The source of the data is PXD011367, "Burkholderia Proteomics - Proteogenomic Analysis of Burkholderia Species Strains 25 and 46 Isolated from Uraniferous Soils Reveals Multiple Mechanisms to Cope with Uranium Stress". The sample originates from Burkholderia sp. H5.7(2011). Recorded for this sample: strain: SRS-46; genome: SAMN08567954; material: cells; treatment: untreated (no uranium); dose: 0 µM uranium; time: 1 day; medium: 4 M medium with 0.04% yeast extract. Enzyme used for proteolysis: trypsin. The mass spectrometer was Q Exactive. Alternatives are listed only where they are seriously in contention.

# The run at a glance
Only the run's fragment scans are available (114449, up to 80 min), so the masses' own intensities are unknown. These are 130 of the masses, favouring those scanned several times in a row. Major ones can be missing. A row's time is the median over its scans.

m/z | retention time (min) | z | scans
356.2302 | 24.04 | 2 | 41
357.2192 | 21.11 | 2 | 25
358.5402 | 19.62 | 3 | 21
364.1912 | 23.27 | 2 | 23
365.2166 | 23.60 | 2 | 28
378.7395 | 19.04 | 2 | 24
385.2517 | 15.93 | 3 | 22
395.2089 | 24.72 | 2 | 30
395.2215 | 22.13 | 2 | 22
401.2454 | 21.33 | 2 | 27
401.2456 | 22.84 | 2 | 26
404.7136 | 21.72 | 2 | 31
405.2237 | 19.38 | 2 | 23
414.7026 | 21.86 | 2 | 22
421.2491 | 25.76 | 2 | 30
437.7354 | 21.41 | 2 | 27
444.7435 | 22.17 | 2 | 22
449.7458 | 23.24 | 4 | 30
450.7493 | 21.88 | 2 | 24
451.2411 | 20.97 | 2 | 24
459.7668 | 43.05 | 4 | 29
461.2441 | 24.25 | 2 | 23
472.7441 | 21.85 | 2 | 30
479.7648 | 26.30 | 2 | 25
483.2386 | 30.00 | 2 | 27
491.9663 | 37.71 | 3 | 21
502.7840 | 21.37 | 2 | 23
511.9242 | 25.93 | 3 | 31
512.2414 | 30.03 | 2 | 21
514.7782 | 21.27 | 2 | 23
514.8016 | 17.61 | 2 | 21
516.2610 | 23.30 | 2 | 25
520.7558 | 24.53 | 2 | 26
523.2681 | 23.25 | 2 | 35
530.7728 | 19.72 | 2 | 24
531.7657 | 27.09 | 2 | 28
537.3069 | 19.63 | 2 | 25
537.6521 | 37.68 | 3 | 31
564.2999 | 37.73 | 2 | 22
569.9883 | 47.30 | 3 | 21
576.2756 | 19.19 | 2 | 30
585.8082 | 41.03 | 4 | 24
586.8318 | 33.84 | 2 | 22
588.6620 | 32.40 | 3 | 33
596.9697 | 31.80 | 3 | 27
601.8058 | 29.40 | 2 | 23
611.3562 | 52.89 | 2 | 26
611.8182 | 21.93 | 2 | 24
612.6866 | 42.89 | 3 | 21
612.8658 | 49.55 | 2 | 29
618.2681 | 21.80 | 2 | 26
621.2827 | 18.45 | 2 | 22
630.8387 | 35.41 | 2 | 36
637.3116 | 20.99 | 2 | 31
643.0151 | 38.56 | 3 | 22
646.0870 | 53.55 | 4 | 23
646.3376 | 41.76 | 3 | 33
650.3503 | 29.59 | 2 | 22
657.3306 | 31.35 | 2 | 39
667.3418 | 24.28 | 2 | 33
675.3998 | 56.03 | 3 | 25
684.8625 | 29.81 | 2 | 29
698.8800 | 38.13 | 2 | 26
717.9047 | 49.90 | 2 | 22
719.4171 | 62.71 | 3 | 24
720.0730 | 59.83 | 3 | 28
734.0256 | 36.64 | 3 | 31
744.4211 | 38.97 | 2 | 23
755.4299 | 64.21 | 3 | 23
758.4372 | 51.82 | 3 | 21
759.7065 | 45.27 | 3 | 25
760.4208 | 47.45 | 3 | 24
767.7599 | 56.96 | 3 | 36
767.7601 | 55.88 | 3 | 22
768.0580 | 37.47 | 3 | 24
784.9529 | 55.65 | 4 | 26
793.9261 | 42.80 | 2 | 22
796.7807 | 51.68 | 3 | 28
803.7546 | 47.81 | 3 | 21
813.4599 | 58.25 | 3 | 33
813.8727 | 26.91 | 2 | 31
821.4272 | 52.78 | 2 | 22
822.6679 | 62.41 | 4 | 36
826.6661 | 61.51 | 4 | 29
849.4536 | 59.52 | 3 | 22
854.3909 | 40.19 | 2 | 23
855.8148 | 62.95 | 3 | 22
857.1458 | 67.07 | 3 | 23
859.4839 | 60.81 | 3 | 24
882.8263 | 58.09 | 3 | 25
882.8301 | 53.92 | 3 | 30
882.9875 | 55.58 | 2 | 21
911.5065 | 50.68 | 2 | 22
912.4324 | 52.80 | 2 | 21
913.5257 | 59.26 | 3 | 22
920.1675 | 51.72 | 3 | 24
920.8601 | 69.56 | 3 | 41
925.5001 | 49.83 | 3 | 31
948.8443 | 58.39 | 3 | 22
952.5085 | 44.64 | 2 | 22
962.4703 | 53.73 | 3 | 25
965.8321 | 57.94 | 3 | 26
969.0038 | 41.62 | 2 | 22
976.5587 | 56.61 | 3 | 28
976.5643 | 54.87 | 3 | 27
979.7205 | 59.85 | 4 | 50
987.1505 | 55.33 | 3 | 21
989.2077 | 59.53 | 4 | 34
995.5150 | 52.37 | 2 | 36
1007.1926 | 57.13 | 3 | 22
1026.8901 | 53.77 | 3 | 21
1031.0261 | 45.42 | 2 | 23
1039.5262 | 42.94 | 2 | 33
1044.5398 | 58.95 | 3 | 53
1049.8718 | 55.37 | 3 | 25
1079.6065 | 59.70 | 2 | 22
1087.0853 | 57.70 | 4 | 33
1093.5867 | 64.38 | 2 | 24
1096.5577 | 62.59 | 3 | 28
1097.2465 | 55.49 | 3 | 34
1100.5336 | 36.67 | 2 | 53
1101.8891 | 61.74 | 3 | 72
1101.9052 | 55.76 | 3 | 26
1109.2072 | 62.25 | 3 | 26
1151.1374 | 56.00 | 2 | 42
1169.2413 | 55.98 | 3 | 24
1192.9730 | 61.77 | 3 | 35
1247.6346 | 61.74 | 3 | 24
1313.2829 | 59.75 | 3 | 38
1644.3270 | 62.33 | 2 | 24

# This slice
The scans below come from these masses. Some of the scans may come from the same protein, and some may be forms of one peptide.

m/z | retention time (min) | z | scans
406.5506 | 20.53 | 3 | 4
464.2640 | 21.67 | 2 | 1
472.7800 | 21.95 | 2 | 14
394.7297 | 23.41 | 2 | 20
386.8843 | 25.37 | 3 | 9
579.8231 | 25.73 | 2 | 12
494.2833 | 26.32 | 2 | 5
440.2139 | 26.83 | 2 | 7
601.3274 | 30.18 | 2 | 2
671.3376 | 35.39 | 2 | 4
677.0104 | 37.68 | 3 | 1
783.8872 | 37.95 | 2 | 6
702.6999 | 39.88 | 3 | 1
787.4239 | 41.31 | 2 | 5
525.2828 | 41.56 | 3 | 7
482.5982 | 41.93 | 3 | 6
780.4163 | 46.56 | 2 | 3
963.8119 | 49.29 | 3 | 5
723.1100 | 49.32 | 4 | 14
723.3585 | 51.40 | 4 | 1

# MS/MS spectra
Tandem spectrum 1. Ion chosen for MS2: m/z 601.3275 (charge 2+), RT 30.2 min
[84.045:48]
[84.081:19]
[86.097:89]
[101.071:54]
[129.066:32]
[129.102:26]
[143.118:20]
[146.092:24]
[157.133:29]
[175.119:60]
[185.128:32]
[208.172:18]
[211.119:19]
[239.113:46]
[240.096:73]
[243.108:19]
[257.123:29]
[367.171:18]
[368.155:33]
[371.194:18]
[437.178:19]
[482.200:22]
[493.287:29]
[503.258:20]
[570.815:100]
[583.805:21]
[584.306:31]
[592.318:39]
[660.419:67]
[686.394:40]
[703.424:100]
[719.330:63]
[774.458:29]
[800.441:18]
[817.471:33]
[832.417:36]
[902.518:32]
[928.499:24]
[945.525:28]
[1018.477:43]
Possible identities:
#1 QQQNPLFK(+43.01)R - good
From: Small ribosomal subunit protein bS18 (rpsR, A0A107FYM5, Burkholderia ubonensis)
Fragment annotation:
84.045: imm Q-NH3
86.097: imm L/I
101.071: a1
175.119: y1
239.113: b2-H2O
240.096: b2-NH3
243.108: internal QN
257.123: b2
367.171: b3-H2O
368.155: b3-NH3
482.200: b4-NH3
493.287: y3
592.318: parent-H2O^2+
686.394: y5-NH3
703.424: y5
800.441: y6-NH3
817.471: y6
928.499: y7-NH3
945.525: y7

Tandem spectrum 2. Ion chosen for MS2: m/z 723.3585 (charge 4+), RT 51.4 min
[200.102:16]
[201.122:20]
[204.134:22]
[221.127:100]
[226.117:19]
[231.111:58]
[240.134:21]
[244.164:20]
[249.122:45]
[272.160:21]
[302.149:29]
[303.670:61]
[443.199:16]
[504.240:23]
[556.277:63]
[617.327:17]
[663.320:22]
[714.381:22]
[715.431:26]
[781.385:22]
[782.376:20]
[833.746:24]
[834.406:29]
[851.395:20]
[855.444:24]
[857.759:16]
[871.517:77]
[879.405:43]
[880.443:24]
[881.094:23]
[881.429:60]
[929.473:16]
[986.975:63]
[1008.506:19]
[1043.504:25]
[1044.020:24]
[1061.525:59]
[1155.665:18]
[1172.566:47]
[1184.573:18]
Possible identities:
#1 FTAAGVEQ(+0.98)IDYKDTETLKDFIGENGK - tentative
#2 FTAAGVEQIDYKDTETLKDFIGENGK via the M+1 peak - speculative
The extra dalton could be deamidation or an isotope peak.
From: Small ribosomal subunit protein bS18 (rpsR, A0A107FYM5, Burkholderia ubonensis)
Fragment annotation, taking the likeliest candidate:
200.102: internal AAG
204.134: y2
221.127: a2
231.111: b2-H2O
249.122: b2
302.149: b3-H2O
504.240: y5
617.327: y6
857.759: y23^3+
879.405: y8
881.429: y24^3+
929.473: y16^2+
986.975: y17^2+
1043.504: y18^2+
1172.566: y20^2+

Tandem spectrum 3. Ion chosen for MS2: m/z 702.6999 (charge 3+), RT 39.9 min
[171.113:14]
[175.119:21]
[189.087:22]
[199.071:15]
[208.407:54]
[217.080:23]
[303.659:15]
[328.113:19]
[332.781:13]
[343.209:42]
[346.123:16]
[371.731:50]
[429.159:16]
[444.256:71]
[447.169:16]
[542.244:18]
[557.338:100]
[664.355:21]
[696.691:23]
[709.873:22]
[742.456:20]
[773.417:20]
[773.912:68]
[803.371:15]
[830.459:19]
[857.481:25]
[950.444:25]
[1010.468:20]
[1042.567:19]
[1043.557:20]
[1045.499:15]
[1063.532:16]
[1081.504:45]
Possible identities:
#1 DTETLKDFIGEN(+0.98)GKITPAR - firm
From: Small ribosomal subunit protein bS18 (rpsR, A0A107FYM5, Burkholderia ubonensis)
Fragment annotation:
171.113: internal IG
175.119: y1
189.087: a2
199.071: b2-H2O
217.080: b2
328.113: b3-H2O
343.209: y3
346.123: b3
371.731: y7^2+
429.159: b4-H2O
444.256: y4
447.169: b4
542.244: b5-H2O
557.338: y5
664.355: y18^3+
696.691: parent-H2O^3+
709.873: y13^2+
742.456: y7
773.912: y14^2+
803.371: b7
830.459: y15^2+
857.481: y8
950.444: b8
1043.557: y10
1045.499: b9-H2O
1063.532: b9

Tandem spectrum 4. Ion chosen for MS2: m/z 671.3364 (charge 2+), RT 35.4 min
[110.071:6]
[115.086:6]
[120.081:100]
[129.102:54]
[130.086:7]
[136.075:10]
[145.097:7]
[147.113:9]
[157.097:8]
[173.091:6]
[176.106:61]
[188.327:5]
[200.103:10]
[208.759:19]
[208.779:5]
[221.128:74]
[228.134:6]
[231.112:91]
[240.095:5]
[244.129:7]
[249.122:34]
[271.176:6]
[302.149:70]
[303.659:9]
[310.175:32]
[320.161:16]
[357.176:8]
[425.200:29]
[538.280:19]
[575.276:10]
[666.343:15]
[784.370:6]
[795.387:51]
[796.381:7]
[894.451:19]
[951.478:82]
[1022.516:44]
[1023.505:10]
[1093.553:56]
Possible identities:
#1 FTAAGVEQIDYK - firm
From: Small ribosomal subunit protein bS18 (rpsR, A0A107FYM5, Burkholderia ubonensis)
Fragment annotation:
120.081: imm F
129.102: y1-H2O
130.086: y1-NH3
136.075: imm Y
145.097: internal TA-CO
147.113: y1
157.097: internal GV
173.091: internal TA
200.103: internal AAG
221.128: a2
228.134: internal AGV
231.112: b2-H2O
244.129: internal TAA
249.122: b2
302.149: b3-H2O
310.175: y2
320.161: b3
357.176: internal VEQ
425.200: y3
538.280: y4
666.343: y5
795.387: y6
894.451: y7
951.478: y8
1022.516: y9
1093.553: y10

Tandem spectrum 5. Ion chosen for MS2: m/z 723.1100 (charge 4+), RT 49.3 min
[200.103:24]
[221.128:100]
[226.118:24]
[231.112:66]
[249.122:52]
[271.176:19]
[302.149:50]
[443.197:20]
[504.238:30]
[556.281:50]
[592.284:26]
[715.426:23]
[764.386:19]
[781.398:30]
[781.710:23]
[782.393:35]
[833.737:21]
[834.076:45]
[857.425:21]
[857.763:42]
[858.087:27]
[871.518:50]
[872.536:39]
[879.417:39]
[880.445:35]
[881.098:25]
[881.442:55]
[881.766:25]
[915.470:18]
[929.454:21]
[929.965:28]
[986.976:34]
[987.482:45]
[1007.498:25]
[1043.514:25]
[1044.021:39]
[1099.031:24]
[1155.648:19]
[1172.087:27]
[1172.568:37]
Possible identities:
#1 FTAAGVEQIDYKDTETLKDFIGENGK - good
From: Small ribosomal subunit protein bS18 (rpsR, A0A107FYM5, Burkholderia ubonensis)
Fragment annotation:
200.103: internal AAG
221.128: a2
231.112: b2-H2O
249.122: b2
302.149: b3-H2O
504.238: y5
764.386: y7
781.710: y20^3+
833.737: y22^3+
834.076: y22^3+ 13C
857.425: y23^3+
857.763: y23^3+ 13C
858.087: b23^3+
879.417: y8
881.098: y24^3+
929.454: y16^2+
986.976: y17^2+
987.482: y17^2+ 13C
1007.498: y9
1043.514: y18^2+
1044.021: y18^2+ 13C
1099.031: y19-NH3^2+
1172.087: y20^2+
Probably mixed in: GRNDIPQVMNGLGVAIVSTPK, charge 3, m/z 722.73; its peaks: b4 443.197, b5 556.281, y7 715.426, y9 871.518

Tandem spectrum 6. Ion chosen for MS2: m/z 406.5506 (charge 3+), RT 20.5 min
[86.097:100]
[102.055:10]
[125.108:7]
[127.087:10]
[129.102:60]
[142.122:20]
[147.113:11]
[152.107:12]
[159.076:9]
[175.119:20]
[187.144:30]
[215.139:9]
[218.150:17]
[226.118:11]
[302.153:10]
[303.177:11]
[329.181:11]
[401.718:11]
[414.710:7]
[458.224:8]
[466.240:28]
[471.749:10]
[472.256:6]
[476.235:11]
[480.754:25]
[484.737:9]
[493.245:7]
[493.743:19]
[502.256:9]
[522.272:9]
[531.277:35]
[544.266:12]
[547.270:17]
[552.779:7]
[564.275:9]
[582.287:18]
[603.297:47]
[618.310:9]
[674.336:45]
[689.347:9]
Possible identities:
#1 (+43.01)-LTGTKAHYQR - fair
#2 LTGTK(+43.01)AHYQR - speculative
These differ only in where the modification sits.
From: Small ribosomal subunit protein bS18 (rpsR, A0A107FYM5, Burkholderia ubonensis)
Fragment annotation, taking the likeliest candidate:
86.097: imm L/I
129.102: a1
159.076: internal TG
175.119: y1
302.153: y4^2+
303.177: y2
401.718: y6^2+
466.240: y3
471.749: y8-H2O^2+
480.754: y8^2+
531.277: y9^2+
603.297: y4
674.336: y5

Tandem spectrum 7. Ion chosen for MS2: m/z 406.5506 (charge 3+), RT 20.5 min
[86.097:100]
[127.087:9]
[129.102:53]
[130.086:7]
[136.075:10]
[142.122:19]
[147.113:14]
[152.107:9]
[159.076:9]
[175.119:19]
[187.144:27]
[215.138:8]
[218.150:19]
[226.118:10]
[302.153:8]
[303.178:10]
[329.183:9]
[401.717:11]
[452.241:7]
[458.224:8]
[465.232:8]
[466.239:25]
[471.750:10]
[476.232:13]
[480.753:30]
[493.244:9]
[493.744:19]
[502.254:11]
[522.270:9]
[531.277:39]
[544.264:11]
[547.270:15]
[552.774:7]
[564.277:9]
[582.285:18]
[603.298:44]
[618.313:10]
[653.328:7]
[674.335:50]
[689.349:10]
Possible identities: unassigned

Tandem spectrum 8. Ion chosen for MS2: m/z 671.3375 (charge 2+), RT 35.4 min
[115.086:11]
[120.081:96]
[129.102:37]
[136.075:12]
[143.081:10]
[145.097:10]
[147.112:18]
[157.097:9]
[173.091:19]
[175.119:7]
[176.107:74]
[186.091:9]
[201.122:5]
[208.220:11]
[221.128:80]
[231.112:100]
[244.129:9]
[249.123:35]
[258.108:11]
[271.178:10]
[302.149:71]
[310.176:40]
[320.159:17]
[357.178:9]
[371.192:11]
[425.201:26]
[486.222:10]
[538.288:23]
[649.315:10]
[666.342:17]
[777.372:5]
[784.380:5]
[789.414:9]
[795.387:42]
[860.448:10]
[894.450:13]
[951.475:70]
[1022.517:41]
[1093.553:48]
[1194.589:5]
The same precursor as scan 4 and at about the same time. Shared peaks include scan 4's y3, y4, y5, y6, y7, y8, y9 and y10.
Possible identities:
#1 FTAAGVEQIDYK - firm
From: Small ribosomal subunit protein bS18 (rpsR, A0A107FYM5, Burkholderia ubonensis)
Fragment annotation:
115.086: internal AA-CO
120.081: imm F
129.102: y1-H2O
136.075: imm Y
143.081: internal AA
145.097: internal TA-CO
147.112: y1
157.097: internal GV
173.091: internal TA
221.128: a2
231.112: b2-H2O
244.129: internal TAA
249.123: b2
258.108: internal EQ
302.149: b3-H2O
310.176: y2
320.159: b3
357.178: internal VEQ
371.192: internal EQI
425.201: y3
538.288: y4
649.315: y5-NH3
666.342: y5
777.372: y6-H2O
795.387: y6
894.450: y7
951.475: y8
1022.517: y9
1093.553: y10
1194.589: y11

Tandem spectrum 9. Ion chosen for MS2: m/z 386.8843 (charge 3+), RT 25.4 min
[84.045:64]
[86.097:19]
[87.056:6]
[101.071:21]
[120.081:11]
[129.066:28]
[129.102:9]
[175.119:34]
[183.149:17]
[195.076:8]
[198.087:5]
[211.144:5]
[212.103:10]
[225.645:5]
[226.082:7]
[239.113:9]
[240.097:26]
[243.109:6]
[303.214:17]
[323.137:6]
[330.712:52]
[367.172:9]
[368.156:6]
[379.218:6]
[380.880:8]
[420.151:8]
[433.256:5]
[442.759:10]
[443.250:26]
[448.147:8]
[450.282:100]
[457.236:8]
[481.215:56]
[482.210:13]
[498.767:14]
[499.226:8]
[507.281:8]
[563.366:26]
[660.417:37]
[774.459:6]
Compared with scan 1, this peptide measures about 43.01 Da lighter. Shared peaks include that scan's y1. Shifted by that mass: scan 1's y3 to 450.282, y5 to 660.417, y6 to 774.459.
Possible identities:
#1 QQQNPLFKR - firm
From: Small ribosomal subunit protein bS18 (rpsR, A0A107FYM5, Burkholderia ubonensis)
Fragment annotation:
84.045: imm Q-NH3
86.097: imm L/I
87.056: imm N
101.071: a1
120.081: imm F
175.119: y1
183.149: internal PL-CO
211.144: internal PL
212.103: internal NP
225.645: y3^2+
239.113: b2-H2O
240.097: b2-NH3
243.109: internal QN
303.214: y2
330.712: y5^2+
367.172: b3-H2O
368.156: b3-NH3
379.218: y6-NH3^2+
380.880: parent-H2O^3+
433.256: y3-NH3
443.250: y7-NH3^2+
450.282: y3
481.215: b4-H2O
499.226: b4
507.281: y8-NH3^2+
563.366: y4
660.417: y5
774.459: y6

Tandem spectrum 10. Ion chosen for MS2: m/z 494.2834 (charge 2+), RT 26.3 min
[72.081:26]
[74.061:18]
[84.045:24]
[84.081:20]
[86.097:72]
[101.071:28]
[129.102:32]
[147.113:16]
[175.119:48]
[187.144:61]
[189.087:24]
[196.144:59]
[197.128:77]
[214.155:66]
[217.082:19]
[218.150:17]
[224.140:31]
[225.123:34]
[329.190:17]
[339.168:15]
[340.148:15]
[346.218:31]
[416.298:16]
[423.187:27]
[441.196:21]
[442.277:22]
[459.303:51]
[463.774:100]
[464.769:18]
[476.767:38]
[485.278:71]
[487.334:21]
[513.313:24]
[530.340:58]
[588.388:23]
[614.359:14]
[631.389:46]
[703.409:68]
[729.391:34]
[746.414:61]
Possible identities:
#1 QLDTAIK(+43.01)R - good
From: Small ribosomal subunit protein bS18 (rpsR, A0A107FYM5, Burkholderia ubonensis)
Fragment annotation:
74.061: imm T
84.045: imm Q-NH3
86.097: imm L/I
101.071: a1
175.119: y1
189.087: internal DT-CO
214.155: a2
217.082: internal DT
224.140: b2-H2O
225.123: b2-NH3
329.190: y2-NH3
339.168: b3-H2O
340.148: b3-NH3
346.218: y2
441.196: b4-NH3
442.277: y3-NH3
459.303: y3
485.278: parent-H2O^2+
513.313: y4-NH3
530.340: y4
614.359: y5-NH3
631.389: y5
729.391: y6-NH3
746.414: y6

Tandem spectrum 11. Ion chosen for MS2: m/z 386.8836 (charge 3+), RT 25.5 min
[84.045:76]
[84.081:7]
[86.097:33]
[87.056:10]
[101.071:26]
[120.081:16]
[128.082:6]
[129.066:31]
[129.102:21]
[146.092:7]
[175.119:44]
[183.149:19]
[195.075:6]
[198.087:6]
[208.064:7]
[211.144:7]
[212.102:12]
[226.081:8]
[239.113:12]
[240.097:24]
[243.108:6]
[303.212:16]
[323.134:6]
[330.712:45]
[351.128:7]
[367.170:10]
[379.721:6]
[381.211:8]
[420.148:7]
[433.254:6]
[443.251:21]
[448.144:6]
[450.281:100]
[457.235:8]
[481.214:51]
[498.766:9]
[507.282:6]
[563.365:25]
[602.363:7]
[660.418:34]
Same precursor as scan 9 and at about the same time. Shared peaks include scan 9's y1, y2, y3, y4, y5 and y5^2+.
Possible identities:
#1 QQQNPLFKR - firm
From: Small ribosomal subunit protein bS18 (rpsR, A0A107FYM5, Burkholderia ubonensis)
Fragment annotation:
84.045: imm Q-NH3
84.081: imm K-NH3
86.097: imm L/I
87.056: imm N
101.071: a1
120.081: imm F
175.119: y1
183.149: internal PL-CO
211.144: internal PL
212.102: internal NP
239.113: b2-H2O
240.097: b2-NH3
243.108: internal QN
303.212: y2
330.712: y5^2+
367.170: b3-H2O
381.211: parent-NH3^3+
433.254: y3-NH3
443.251: y7-NH3^2+
450.281: y3
481.214: b4-H2O
507.282: y8-NH3^2+
563.365: y4
660.418: y5

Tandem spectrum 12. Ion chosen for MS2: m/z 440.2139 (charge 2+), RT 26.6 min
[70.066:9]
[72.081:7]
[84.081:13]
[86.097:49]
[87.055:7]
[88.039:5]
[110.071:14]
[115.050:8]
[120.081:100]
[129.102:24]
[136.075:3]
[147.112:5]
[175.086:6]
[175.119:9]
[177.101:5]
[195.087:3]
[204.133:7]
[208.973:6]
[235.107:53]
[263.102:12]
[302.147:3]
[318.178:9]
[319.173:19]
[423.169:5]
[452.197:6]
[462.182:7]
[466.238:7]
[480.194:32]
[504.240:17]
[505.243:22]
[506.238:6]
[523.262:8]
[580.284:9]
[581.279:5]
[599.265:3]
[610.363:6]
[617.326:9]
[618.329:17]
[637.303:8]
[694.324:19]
Possible identities:
#1 DFIGENGK - firm
From: Small ribosomal subunit protein bS18 (rpsR, A0A107FYM5, Burkholderia ubonensis)
Fragment annotation:
84.081: imm K-NH3
86.097: imm L/I
87.055: imm N
88.039: a1
120.081: imm F
129.102: y1-H2O
147.112: y1
204.133: y2
235.107: a2
263.102: b2
318.178: y3
504.240: y5
617.326: y6
Probably mixed in: HGGGGGGFGGGGFGSR, charge 3, m/z 440.87; its peaks: y1 175.119, b2 195.087, y3 319.173, b6 423.169, y4 466.238, b7 480.194, y5 523.262, y6 580.284, y7 637.303, y8 694.324

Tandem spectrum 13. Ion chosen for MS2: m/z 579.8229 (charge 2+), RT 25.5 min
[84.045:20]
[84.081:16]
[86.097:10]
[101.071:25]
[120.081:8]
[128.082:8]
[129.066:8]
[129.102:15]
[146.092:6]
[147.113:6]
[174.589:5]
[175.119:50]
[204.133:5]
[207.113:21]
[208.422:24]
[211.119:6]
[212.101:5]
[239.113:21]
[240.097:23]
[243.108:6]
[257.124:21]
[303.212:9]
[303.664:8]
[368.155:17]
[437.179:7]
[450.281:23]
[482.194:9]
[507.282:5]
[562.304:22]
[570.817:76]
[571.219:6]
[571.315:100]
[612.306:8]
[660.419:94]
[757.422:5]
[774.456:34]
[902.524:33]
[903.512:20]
The same neutral mass as scan 9, at another charge and at about the same time. The peaks in common include that scan's y1, y2, y3, y5 and y6.
Possible identities:
#1 QQQNPLFKR - firm
From: Small ribosomal subunit protein bS18 (rpsR, A0A107FYM5, Burkholderia ubonensis)
Fragment annotation:
84.045: imm Q-NH3
84.081: imm K-NH3
86.097: imm L/I
101.071: a1
120.081: imm F
175.119: y1
212.101: internal NP
239.113: b2-H2O
240.097: b2-NH3
243.108: internal QN
257.124: b2
303.212: y2
368.155: b3-NH3
450.281: y3
482.194: b4-NH3
507.282: y8-NH3^2+
570.817: parent-H2O^2+
571.315: parent-NH3^2+
660.419: y5
757.422: y6-NH3
774.456: y6
902.524: y7

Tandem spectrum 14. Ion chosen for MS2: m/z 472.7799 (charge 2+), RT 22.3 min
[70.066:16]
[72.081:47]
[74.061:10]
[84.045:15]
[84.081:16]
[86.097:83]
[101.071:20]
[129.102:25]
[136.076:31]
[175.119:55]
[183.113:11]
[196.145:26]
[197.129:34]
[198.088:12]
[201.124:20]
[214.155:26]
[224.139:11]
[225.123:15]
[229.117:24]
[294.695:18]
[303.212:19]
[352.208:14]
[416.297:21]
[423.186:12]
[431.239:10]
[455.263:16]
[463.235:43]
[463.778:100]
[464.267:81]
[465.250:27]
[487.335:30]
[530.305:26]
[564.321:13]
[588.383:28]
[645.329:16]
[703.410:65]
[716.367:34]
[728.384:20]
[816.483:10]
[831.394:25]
Against scan 10, the neutral mass is about 43.01 Da lighter. Recurring here: scan 10's y1. Moved by the same mass: that scan's y2 to 303.212, y3 to 416.297, y4 to 487.335, y5 to 588.383, y6 to 703.410.
Possible identities:
#1 QLDTAIKR - firm
From: Small ribosomal subunit protein bS18 (rpsR, A0A107FYM5, Burkholderia ubonensis)
Fragment annotation:
74.061: imm T
84.045: imm Q-NH3
84.081: imm K-NH3
86.097: imm L/I
101.071: a1
175.119: y1
201.124: internal LD-CO
214.155: a2
224.139: b2-H2O
225.123: b2-NH3
229.117: internal LD
294.695: y5^2+
303.212: y2
352.208: y6^2+
416.297: y3
463.778: parent-H2O^2+
464.267: parent-NH3^2+
487.335: y4
588.383: y5
703.410: y6

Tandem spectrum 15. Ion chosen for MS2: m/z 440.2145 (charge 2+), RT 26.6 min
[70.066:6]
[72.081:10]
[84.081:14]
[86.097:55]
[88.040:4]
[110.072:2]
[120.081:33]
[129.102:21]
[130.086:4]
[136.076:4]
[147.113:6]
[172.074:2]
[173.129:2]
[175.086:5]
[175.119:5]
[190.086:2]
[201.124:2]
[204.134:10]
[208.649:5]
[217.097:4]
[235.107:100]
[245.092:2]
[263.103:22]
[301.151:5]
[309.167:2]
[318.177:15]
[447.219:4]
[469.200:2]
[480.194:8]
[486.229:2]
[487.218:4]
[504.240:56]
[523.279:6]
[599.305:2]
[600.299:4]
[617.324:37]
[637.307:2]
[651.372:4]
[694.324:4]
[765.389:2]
Same precursor as scan 12 and at about the same time. Shared peaks include scan 12's b2, y1, y2, y3, y5 and y6.
Possible identities:
#1 DFIGENGK - firm
From: Small ribosomal subunit protein bS18 (rpsR, A0A107FYM5, Burkholderia ubonensis)
Fragment annotation:
84.081: imm K-NH3
86.097: imm L/I
88.040: a1
120.081: imm F
129.102: y1-H2O
130.086: y1-NH3
147.113: y1
204.134: y2
235.107: a2
245.092: b2-H2O
263.103: b2
301.151: y3-NH3
309.167: y6^2+
318.177: y3
447.219: y4
486.229: y5-H2O
487.218: y5-NH3
504.240: y5
600.299: y6-NH3
617.324: y6

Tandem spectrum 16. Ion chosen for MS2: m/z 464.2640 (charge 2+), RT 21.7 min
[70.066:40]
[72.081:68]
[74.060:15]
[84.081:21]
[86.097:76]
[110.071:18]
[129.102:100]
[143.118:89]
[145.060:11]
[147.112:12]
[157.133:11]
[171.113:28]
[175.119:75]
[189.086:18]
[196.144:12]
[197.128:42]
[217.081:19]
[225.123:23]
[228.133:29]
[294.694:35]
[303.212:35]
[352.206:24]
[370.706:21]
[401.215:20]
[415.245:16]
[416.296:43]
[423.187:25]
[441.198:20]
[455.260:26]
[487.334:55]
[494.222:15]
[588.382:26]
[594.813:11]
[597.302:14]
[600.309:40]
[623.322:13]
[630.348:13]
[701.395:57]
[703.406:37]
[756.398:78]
Against scan 14, the neutral mass is about 17.03 Da lighter. The peaks in common include scan 14's y1, y2, y3, y4, y5, y5^2+, y6 and y6^2+.
Possible identities:
#1 (-17.03)-QLDTAIKR - firm
From: Small ribosomal subunit protein bS18 (rpsR, A0A107FYM5, Burkholderia ubonensis)
Fragment annotation:
74.060: imm T
84.081: imm K-NH3
86.097: imm L/I
175.119: y1
189.086: internal DT-CO
197.128: a2
217.081: internal DT
225.123: b2
294.694: y5^2+
303.212: y2
352.206: y6^2+
416.296: y3
423.187: b4-H2O
441.198: b4
455.260: parent-H2O^2+
487.334: y4
494.222: b5-H2O
588.382: y5
703.406: y6

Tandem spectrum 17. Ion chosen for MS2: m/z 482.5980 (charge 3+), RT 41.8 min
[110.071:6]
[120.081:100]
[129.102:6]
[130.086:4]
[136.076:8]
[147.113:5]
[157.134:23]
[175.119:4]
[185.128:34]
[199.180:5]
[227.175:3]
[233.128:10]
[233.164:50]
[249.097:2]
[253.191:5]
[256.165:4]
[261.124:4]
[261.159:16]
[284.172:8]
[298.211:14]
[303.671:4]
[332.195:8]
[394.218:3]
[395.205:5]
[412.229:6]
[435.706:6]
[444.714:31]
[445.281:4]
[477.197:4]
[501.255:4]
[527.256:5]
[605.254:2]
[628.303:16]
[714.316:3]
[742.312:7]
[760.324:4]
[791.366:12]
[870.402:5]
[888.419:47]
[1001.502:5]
Possible identities:
#1 FLALLPYTDQHK - firm
From: Small ribosomal subunit protein bS18 (rpsR, A0A107FYM5, Burkholderia ubonensis)
Fragment annotation:
110.071: imm H
120.081: imm F
129.102: y1-H2O
130.086: y1-NH3
136.076: imm Y
147.113: y1
157.134: internal LA-CO
185.128: internal LA
199.180: internal LL-CO
227.175: internal LL
233.128: internal PY-CO
233.164: a2
261.124: internal PY
261.159: b2
284.172: y2
298.211: internal LAL
332.195: b3
394.218: y3-H2O
395.205: y3-NH3
412.229: y3
435.706: y7-H2O^2+
444.714: y7^2+
445.281: b4
477.197: internal PYTD
501.255: y8^2+
527.256: y4
605.254: internal PYTDQ
628.303: y5
742.312: internal PYTDQH
791.366: y6
870.402: y7-H2O
888.419: y7
1001.502: y8

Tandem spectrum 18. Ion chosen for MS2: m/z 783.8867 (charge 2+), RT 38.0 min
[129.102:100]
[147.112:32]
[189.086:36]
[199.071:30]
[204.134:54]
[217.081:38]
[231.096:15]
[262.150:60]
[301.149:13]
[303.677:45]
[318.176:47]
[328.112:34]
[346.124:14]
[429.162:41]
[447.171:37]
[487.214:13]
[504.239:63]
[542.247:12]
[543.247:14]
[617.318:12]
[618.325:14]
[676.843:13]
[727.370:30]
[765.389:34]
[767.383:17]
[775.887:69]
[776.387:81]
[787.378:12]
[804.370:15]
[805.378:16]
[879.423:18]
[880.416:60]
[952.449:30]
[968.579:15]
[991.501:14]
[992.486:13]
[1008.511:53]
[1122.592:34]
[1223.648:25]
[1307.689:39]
Relative to scan 15, the neutral mass is about 687.34 Da heavier. Recurring here: scan 15's y1, y2, y3, y5 and y6.
Possible identities:
#1 DTETLKDFIGENGK - firm
From: Small ribosomal subunit protein bS18 (rpsR, A0A107FYM5, Burkholderia ubonensis)
Fragment annotation:
129.102: y1-H2O
147.112: y1
189.086: a2
199.071: b2-H2O
204.134: y2
217.081: b2
301.149: y3-NH3
318.176: y3
328.112: b3-H2O
346.124: b3
429.162: b4-H2O
447.171: b4
487.214: y5-NH3
504.239: y5
542.247: b5-H2O
617.318: y6
879.423: y8

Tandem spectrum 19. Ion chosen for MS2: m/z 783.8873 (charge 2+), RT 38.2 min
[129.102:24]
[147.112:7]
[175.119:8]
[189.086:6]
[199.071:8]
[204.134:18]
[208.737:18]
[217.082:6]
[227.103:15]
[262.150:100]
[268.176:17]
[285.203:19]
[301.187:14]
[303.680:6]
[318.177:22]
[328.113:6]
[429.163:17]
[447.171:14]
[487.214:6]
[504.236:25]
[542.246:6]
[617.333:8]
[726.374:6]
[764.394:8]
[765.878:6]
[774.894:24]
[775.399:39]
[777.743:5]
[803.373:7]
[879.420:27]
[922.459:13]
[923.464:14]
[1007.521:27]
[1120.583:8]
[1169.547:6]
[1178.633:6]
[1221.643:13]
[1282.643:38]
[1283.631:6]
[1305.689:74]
The same precursor as scan 18 and at about the same time. The peaks in common include scan 18's b2, b4, y1, y2, y3, y5 and y8.
Possible identities:
#1 DTETLKDFIGENGK - firm
From: Small ribosomal subunit protein bS18 (rpsR, A0A107FYM5, Burkholderia ubonensis)
Fragment annotation:
129.102: y1-H2O
147.112: y1
189.086: a2
199.071: b2-H2O
204.134: y2
217.082: b2
318.177: y3
328.113: b3-H2O
429.163: b4-H2O
447.171: b4
487.214: y5-NH3
504.236: y5
542.246: b5-H2O
726.374: y13^2+
764.394: y7
803.373: b7
879.420: y8
1007.521: y9
1221.643: y11

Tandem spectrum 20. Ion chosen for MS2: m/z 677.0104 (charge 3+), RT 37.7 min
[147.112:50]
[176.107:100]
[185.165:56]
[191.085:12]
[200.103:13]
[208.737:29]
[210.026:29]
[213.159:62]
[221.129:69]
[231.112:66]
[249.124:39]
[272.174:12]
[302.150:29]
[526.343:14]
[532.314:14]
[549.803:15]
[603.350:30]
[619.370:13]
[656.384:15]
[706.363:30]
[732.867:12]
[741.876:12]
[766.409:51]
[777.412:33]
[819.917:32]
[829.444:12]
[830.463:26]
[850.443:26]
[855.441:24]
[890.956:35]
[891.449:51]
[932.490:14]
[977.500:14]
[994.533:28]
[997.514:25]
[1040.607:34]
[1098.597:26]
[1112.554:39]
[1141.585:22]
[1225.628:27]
Against scan 8, this peptide measures about 687.35 Da heavier. Recurring here: scan 8's b2 and y1. Moved by the same mass: scan 8's y2 to 997.514 (y8 here), y3 to 1112.554 (y9 here), y4 to 1225.628 (y10 here).
Possible identities:
#1 FTAAGVEQIDYKDTETLK - firm
From: Small ribosomal subunit protein bS18 (rpsR, A0A107FYM5, Burkholderia ubonensis)
Fragment annotation:
147.112: y1
200.103: internal AAG
221.129: a2
231.112: b2-H2O
249.124: b2
302.150: b3-H2O
706.363: y6
732.867: y12-H2O^2+
741.876: y12^2+
819.917: y14^2+
855.441: y15^2+
890.956: y16^2+
997.514: y8
1112.554: y9
1225.628: y10

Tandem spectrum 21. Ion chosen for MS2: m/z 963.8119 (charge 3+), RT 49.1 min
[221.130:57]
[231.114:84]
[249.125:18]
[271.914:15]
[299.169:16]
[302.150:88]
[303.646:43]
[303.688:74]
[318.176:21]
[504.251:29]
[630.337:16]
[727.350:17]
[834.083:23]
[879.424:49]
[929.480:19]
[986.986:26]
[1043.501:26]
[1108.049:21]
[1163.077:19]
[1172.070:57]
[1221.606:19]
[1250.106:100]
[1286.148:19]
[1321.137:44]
The same neutral mass as scan 5, at another charge and at about the same time. Shared peaks include scan 5's b2, y8, y17^2+, y18^2+ and y20^2+.
Possible identities:
#1 FTAAGVEQIDYKDTETLKDFIGENGK - good
From: Small ribosomal subunit protein bS18 (rpsR, A0A107FYM5, Burkholderia ubonensis)
Fragment annotation:
221.130: a2
231.114: b2-H2O
249.125: b2
299.169: internal AAGV
302.150: b3-H2O
318.176: y3
879.424: y8
929.480: y16^2+
986.986: y17^2+
1043.501: y18^2+
1163.077: y20-H2O^2+
1172.070: y20^2+
1221.606: y21^2+
1250.106: y22^2+
1321.137: y24^2+

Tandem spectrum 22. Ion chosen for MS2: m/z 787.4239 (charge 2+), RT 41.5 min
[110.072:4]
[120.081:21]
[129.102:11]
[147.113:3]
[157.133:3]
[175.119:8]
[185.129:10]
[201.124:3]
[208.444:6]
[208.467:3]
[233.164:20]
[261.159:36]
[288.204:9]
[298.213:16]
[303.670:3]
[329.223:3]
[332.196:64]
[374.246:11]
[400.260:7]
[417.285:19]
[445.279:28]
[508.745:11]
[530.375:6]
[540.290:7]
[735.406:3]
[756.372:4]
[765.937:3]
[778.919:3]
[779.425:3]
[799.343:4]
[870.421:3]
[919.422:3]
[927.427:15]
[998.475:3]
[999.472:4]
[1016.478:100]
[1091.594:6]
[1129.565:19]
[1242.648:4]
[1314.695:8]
Relative to scan 17, this peptide measures about 128.06 Da heavier. The peaks in common include scan 17's b2, b3 and b4. Moved by the same mass, divided by the ion's charge: that scan's y3 to 540.290 (y4 here), y5 to 756.372 (y6 here), y6 to 919.422 (y7 here), y7 to 1016.478 (y8 here), y7^2+ to 508.745 (y8^2+ here).
Possible identities:
#1 FLALLPYTDQH(+57.02)KA - fair
From: Small ribosomal subunit protein bS18 (rpsR, A0A107FYM5, Burkholderia ubonensis), if the peptide is right
Fragment annotation:
110.072: imm H
120.081: imm F
157.133: internal LA-CO
185.129: internal LA
201.124: y2-NH3
233.164: a2
261.159: b2
298.213: internal LAL
332.196: b3
417.285: a4
445.279: b4
508.745: y8^2+
540.290: y4
756.372: y6
778.919: parent-NH3^2+
779.425: parent-NH3^2+ 13C
919.422: y7
998.475: y8-H2O
999.472: y8-H2O 13C
1016.478: y8
1129.565: y9
1242.648: y10

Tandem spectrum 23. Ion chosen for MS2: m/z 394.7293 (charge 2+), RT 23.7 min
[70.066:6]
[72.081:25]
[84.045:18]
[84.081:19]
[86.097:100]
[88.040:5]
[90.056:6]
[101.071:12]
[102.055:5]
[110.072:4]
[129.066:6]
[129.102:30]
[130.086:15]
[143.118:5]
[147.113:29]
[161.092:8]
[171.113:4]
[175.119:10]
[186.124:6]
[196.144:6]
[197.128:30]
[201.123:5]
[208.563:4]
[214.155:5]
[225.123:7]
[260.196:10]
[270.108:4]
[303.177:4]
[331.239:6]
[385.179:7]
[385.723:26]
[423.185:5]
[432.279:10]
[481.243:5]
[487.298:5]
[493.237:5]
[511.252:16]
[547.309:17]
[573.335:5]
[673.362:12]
Compared with scan 14, the neutral mass is about 156.10 Da lighter. Moved by the same mass: that scan's y2 to 147.113 (y1 here), y3 to 260.196 (y2 here), y5 to 432.279 (y4 here), y6 to 547.309 (y5 here).
Possible identities:
#1 QLDTAIK - good
#2 GLADTALK - speculative
The evidence is split between these peptides.
From: Small ribosomal subunit protein bS18 (rpsR, A0A107FYM5, Burkholderia ubonensis)
Fragment annotation, taking the likeliest candidate:
84.045: imm Q-NH3
84.081: imm K-NH3
86.097: imm L/I
88.040: imm D
101.071: a1
129.102: y1-H2O
130.086: y1-NH3
147.113: y1
214.155: a2
225.123: b2-NH3
260.196: y2
385.723: parent-H2O^2+
432.279: y4
511.252: b5-H2O
547.309: y5

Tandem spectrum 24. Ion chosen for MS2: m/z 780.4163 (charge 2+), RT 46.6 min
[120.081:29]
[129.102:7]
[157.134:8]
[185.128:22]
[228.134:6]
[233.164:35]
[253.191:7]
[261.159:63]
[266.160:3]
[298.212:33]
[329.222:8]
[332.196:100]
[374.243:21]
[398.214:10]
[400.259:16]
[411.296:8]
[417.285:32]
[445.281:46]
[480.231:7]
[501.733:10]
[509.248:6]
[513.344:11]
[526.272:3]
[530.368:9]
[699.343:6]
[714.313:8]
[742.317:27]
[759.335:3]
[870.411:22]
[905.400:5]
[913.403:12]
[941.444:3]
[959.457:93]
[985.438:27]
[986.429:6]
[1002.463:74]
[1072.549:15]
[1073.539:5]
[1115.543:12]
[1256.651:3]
Relative to scan 17, this peptide measures about 114.05 Da heavier. Recurring here: that scan's b2, b3 and b4. Shifted by that mass, divided by the ion's charge: that scan's y2 to 398.214 (y3 here), y3 to 526.272 (y4 here), y7 to 1002.463 (y8 here), y7^2+ to 501.733 (y8^2+ here), y8 to 1115.543 (y9 here).
Possible identities:
#1 FLALLPYTDQHK(+43.01)A - fair
From: Small ribosomal subunit protein bS18 (rpsR, A0A107FYM5, Burkholderia ubonensis), if the peptide is right
Fragment annotation:
120.081: imm F
157.134: internal LA-CO
185.128: internal LA
233.164: a2
261.159: b2
298.212: internal LAL
332.196: b3
398.214: y3
411.296: internal LALL
417.285: a4
445.281: b4
501.733: y8^2+
509.248: y4-NH3
526.272: y4
742.317: internal PYTDQH
985.438: y8-NH3
1002.463: y8
1115.543: y9

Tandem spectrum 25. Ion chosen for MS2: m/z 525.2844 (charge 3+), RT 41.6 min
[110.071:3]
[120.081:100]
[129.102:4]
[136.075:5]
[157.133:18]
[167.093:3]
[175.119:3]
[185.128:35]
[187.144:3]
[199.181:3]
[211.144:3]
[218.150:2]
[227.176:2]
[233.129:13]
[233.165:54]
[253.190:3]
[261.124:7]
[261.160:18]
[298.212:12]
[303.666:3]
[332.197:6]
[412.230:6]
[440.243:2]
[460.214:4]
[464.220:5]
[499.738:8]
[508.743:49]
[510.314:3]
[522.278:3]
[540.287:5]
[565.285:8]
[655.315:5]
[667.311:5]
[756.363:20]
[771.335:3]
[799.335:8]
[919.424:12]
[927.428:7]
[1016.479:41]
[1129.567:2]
Compared with scan 17, the neutral mass is about 128.06 Da heavier. Recurring here: scan 17's b2 and b3. Moved by the same mass: scan 17's y2 to 412.230 (y3 here), y3 to 540.287 (y4 here), y4 to 655.315 (y5 here), y5 to 756.363 (y6 here), y6 to 919.424 (y7 here).
Possible identities:
#1 FLALLPYTDQH(+57.02)KA - fair
From: Small ribosomal subunit protein bS18 (rpsR, A0A107FYM5, Burkholderia ubonensis), if the peptide is right
Fragment annotation:
110.071: imm H
120.081: imm F
136.075: imm Y
157.133: internal LA-CO
185.128: internal LA
199.181: internal LL-CO
211.144: internal LP
218.150: y2
227.176: internal LL
233.129: internal PY-CO
233.165: a2
261.124: internal PY
261.160: b2
298.212: internal LAL
332.197: b3
412.230: y3
460.214: y7^2+
499.738: y8-H2O^2+
508.743: y8^2+
522.278: y4-H2O
540.287: y4
565.285: y9^2+
655.315: y5
756.363: y6
799.335: internal PYTDQH(+57.02)
919.424: y7
1016.479: y8
1129.567: y9

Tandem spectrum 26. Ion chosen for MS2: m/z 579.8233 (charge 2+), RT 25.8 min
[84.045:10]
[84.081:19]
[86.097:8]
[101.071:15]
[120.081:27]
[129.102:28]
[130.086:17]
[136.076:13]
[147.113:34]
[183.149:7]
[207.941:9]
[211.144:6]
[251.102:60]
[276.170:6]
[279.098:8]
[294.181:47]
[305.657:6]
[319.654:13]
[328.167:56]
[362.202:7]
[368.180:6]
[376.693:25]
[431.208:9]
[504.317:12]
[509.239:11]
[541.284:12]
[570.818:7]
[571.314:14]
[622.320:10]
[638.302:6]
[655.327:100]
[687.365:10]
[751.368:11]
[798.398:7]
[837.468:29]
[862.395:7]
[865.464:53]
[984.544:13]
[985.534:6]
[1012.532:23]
Possible identities:
#1 RQQQNPLFK - firm
From: Small ribosomal subunit protein bS18 (rpsR, A0A107FYM5, Burkholderia ubonensis)
Fragment annotation:
84.045: imm Q-NH3
84.081: imm K-NH3
86.097: imm L/I
101.071: imm Q
120.081: imm F
129.102: y1-H2O
130.086: y1-NH3
147.113: y1
183.149: internal PL-CO
211.144: internal PL
276.170: y2-H2O
294.181: y2
319.654: b5-NH3^2+
328.167: b5^2+
368.180: b6-NH3^2+
376.693: b6^2+
504.317: y4
541.284: b4
570.818: parent-H2O^2+
571.314: parent-NH3^2+
638.302: b5-NH3
655.327: b5
837.468: a7
865.464: b7
1012.532: b8
Probably mixed in: DYQELM(+15.99)NTK, charge 2, m/z 579.26; its peaks: b2 279.098, y3 362.202, y4 509.239, y5 622.320, y6 751.368

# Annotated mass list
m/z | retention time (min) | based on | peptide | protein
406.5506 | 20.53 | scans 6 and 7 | (+43.01)-LTGTKAHYQR (site uncertain) | rpsR
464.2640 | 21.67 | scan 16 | (-17.03)-QLDTAIKR | rpsR
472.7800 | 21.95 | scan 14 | QLDTAIKR | rpsR
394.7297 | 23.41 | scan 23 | QLDTAIK | rpsR
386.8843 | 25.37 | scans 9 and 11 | QQQNPLFKR | rpsR
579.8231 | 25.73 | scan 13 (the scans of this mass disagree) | QQQNPLFKR | rpsR
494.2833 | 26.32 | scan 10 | QLDTAIK(+43.01)R | rpsR
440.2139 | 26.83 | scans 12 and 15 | DFIGENGK | rpsR
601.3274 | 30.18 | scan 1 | QQQNPLFK(+43.01)R | rpsR
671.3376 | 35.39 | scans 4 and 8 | FTAAGVEQIDYK | rpsR
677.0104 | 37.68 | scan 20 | FTAAGVEQIDYKDTETLK | rpsR
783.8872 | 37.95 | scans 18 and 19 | DTETLKDFIGENGK | rpsR
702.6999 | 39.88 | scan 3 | DTETLKDFIGEN(+0.98)GKITPAR | rpsR
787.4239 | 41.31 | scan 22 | FLALLPYTDQH(+57.02)KA (uncertain) | rpsR, if the peptide is right
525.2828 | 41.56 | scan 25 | FLALLPYTDQH(+57.02)KA (uncertain) | rpsR, if the peptide is right
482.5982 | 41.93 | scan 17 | FLALLPYTDQHK | rpsR
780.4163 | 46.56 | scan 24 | FLALLPYTDQHK(+43.01)A (uncertain) | rpsR, if the peptide is right
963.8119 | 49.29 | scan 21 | FTAAGVEQIDYKDTETLKDFIGENGK | rpsR
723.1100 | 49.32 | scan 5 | FTAAGVEQIDYKDTETLKDFIGENGK | rpsR
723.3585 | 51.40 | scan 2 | FTAAGVEQ(+0.98)IDYKDTETLKDFIGENGK (uncertain) | rpsR

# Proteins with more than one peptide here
- Scans 1, 2, 3, 4, 5, 6, 8, 9, 10, 11, 12, 13, 14, 15, 16, 17, 18, 19, 20, 21, 23 and 26: 12 peptides of Small ribosomal subunit protein bS18 (rpsR, A0A107FYM5, Burkholderia ubonensis). These scans cover residues 13-22, 28-76 and 79-90 of its 91 residues. Scans 22, 24 and 25 may belong here too.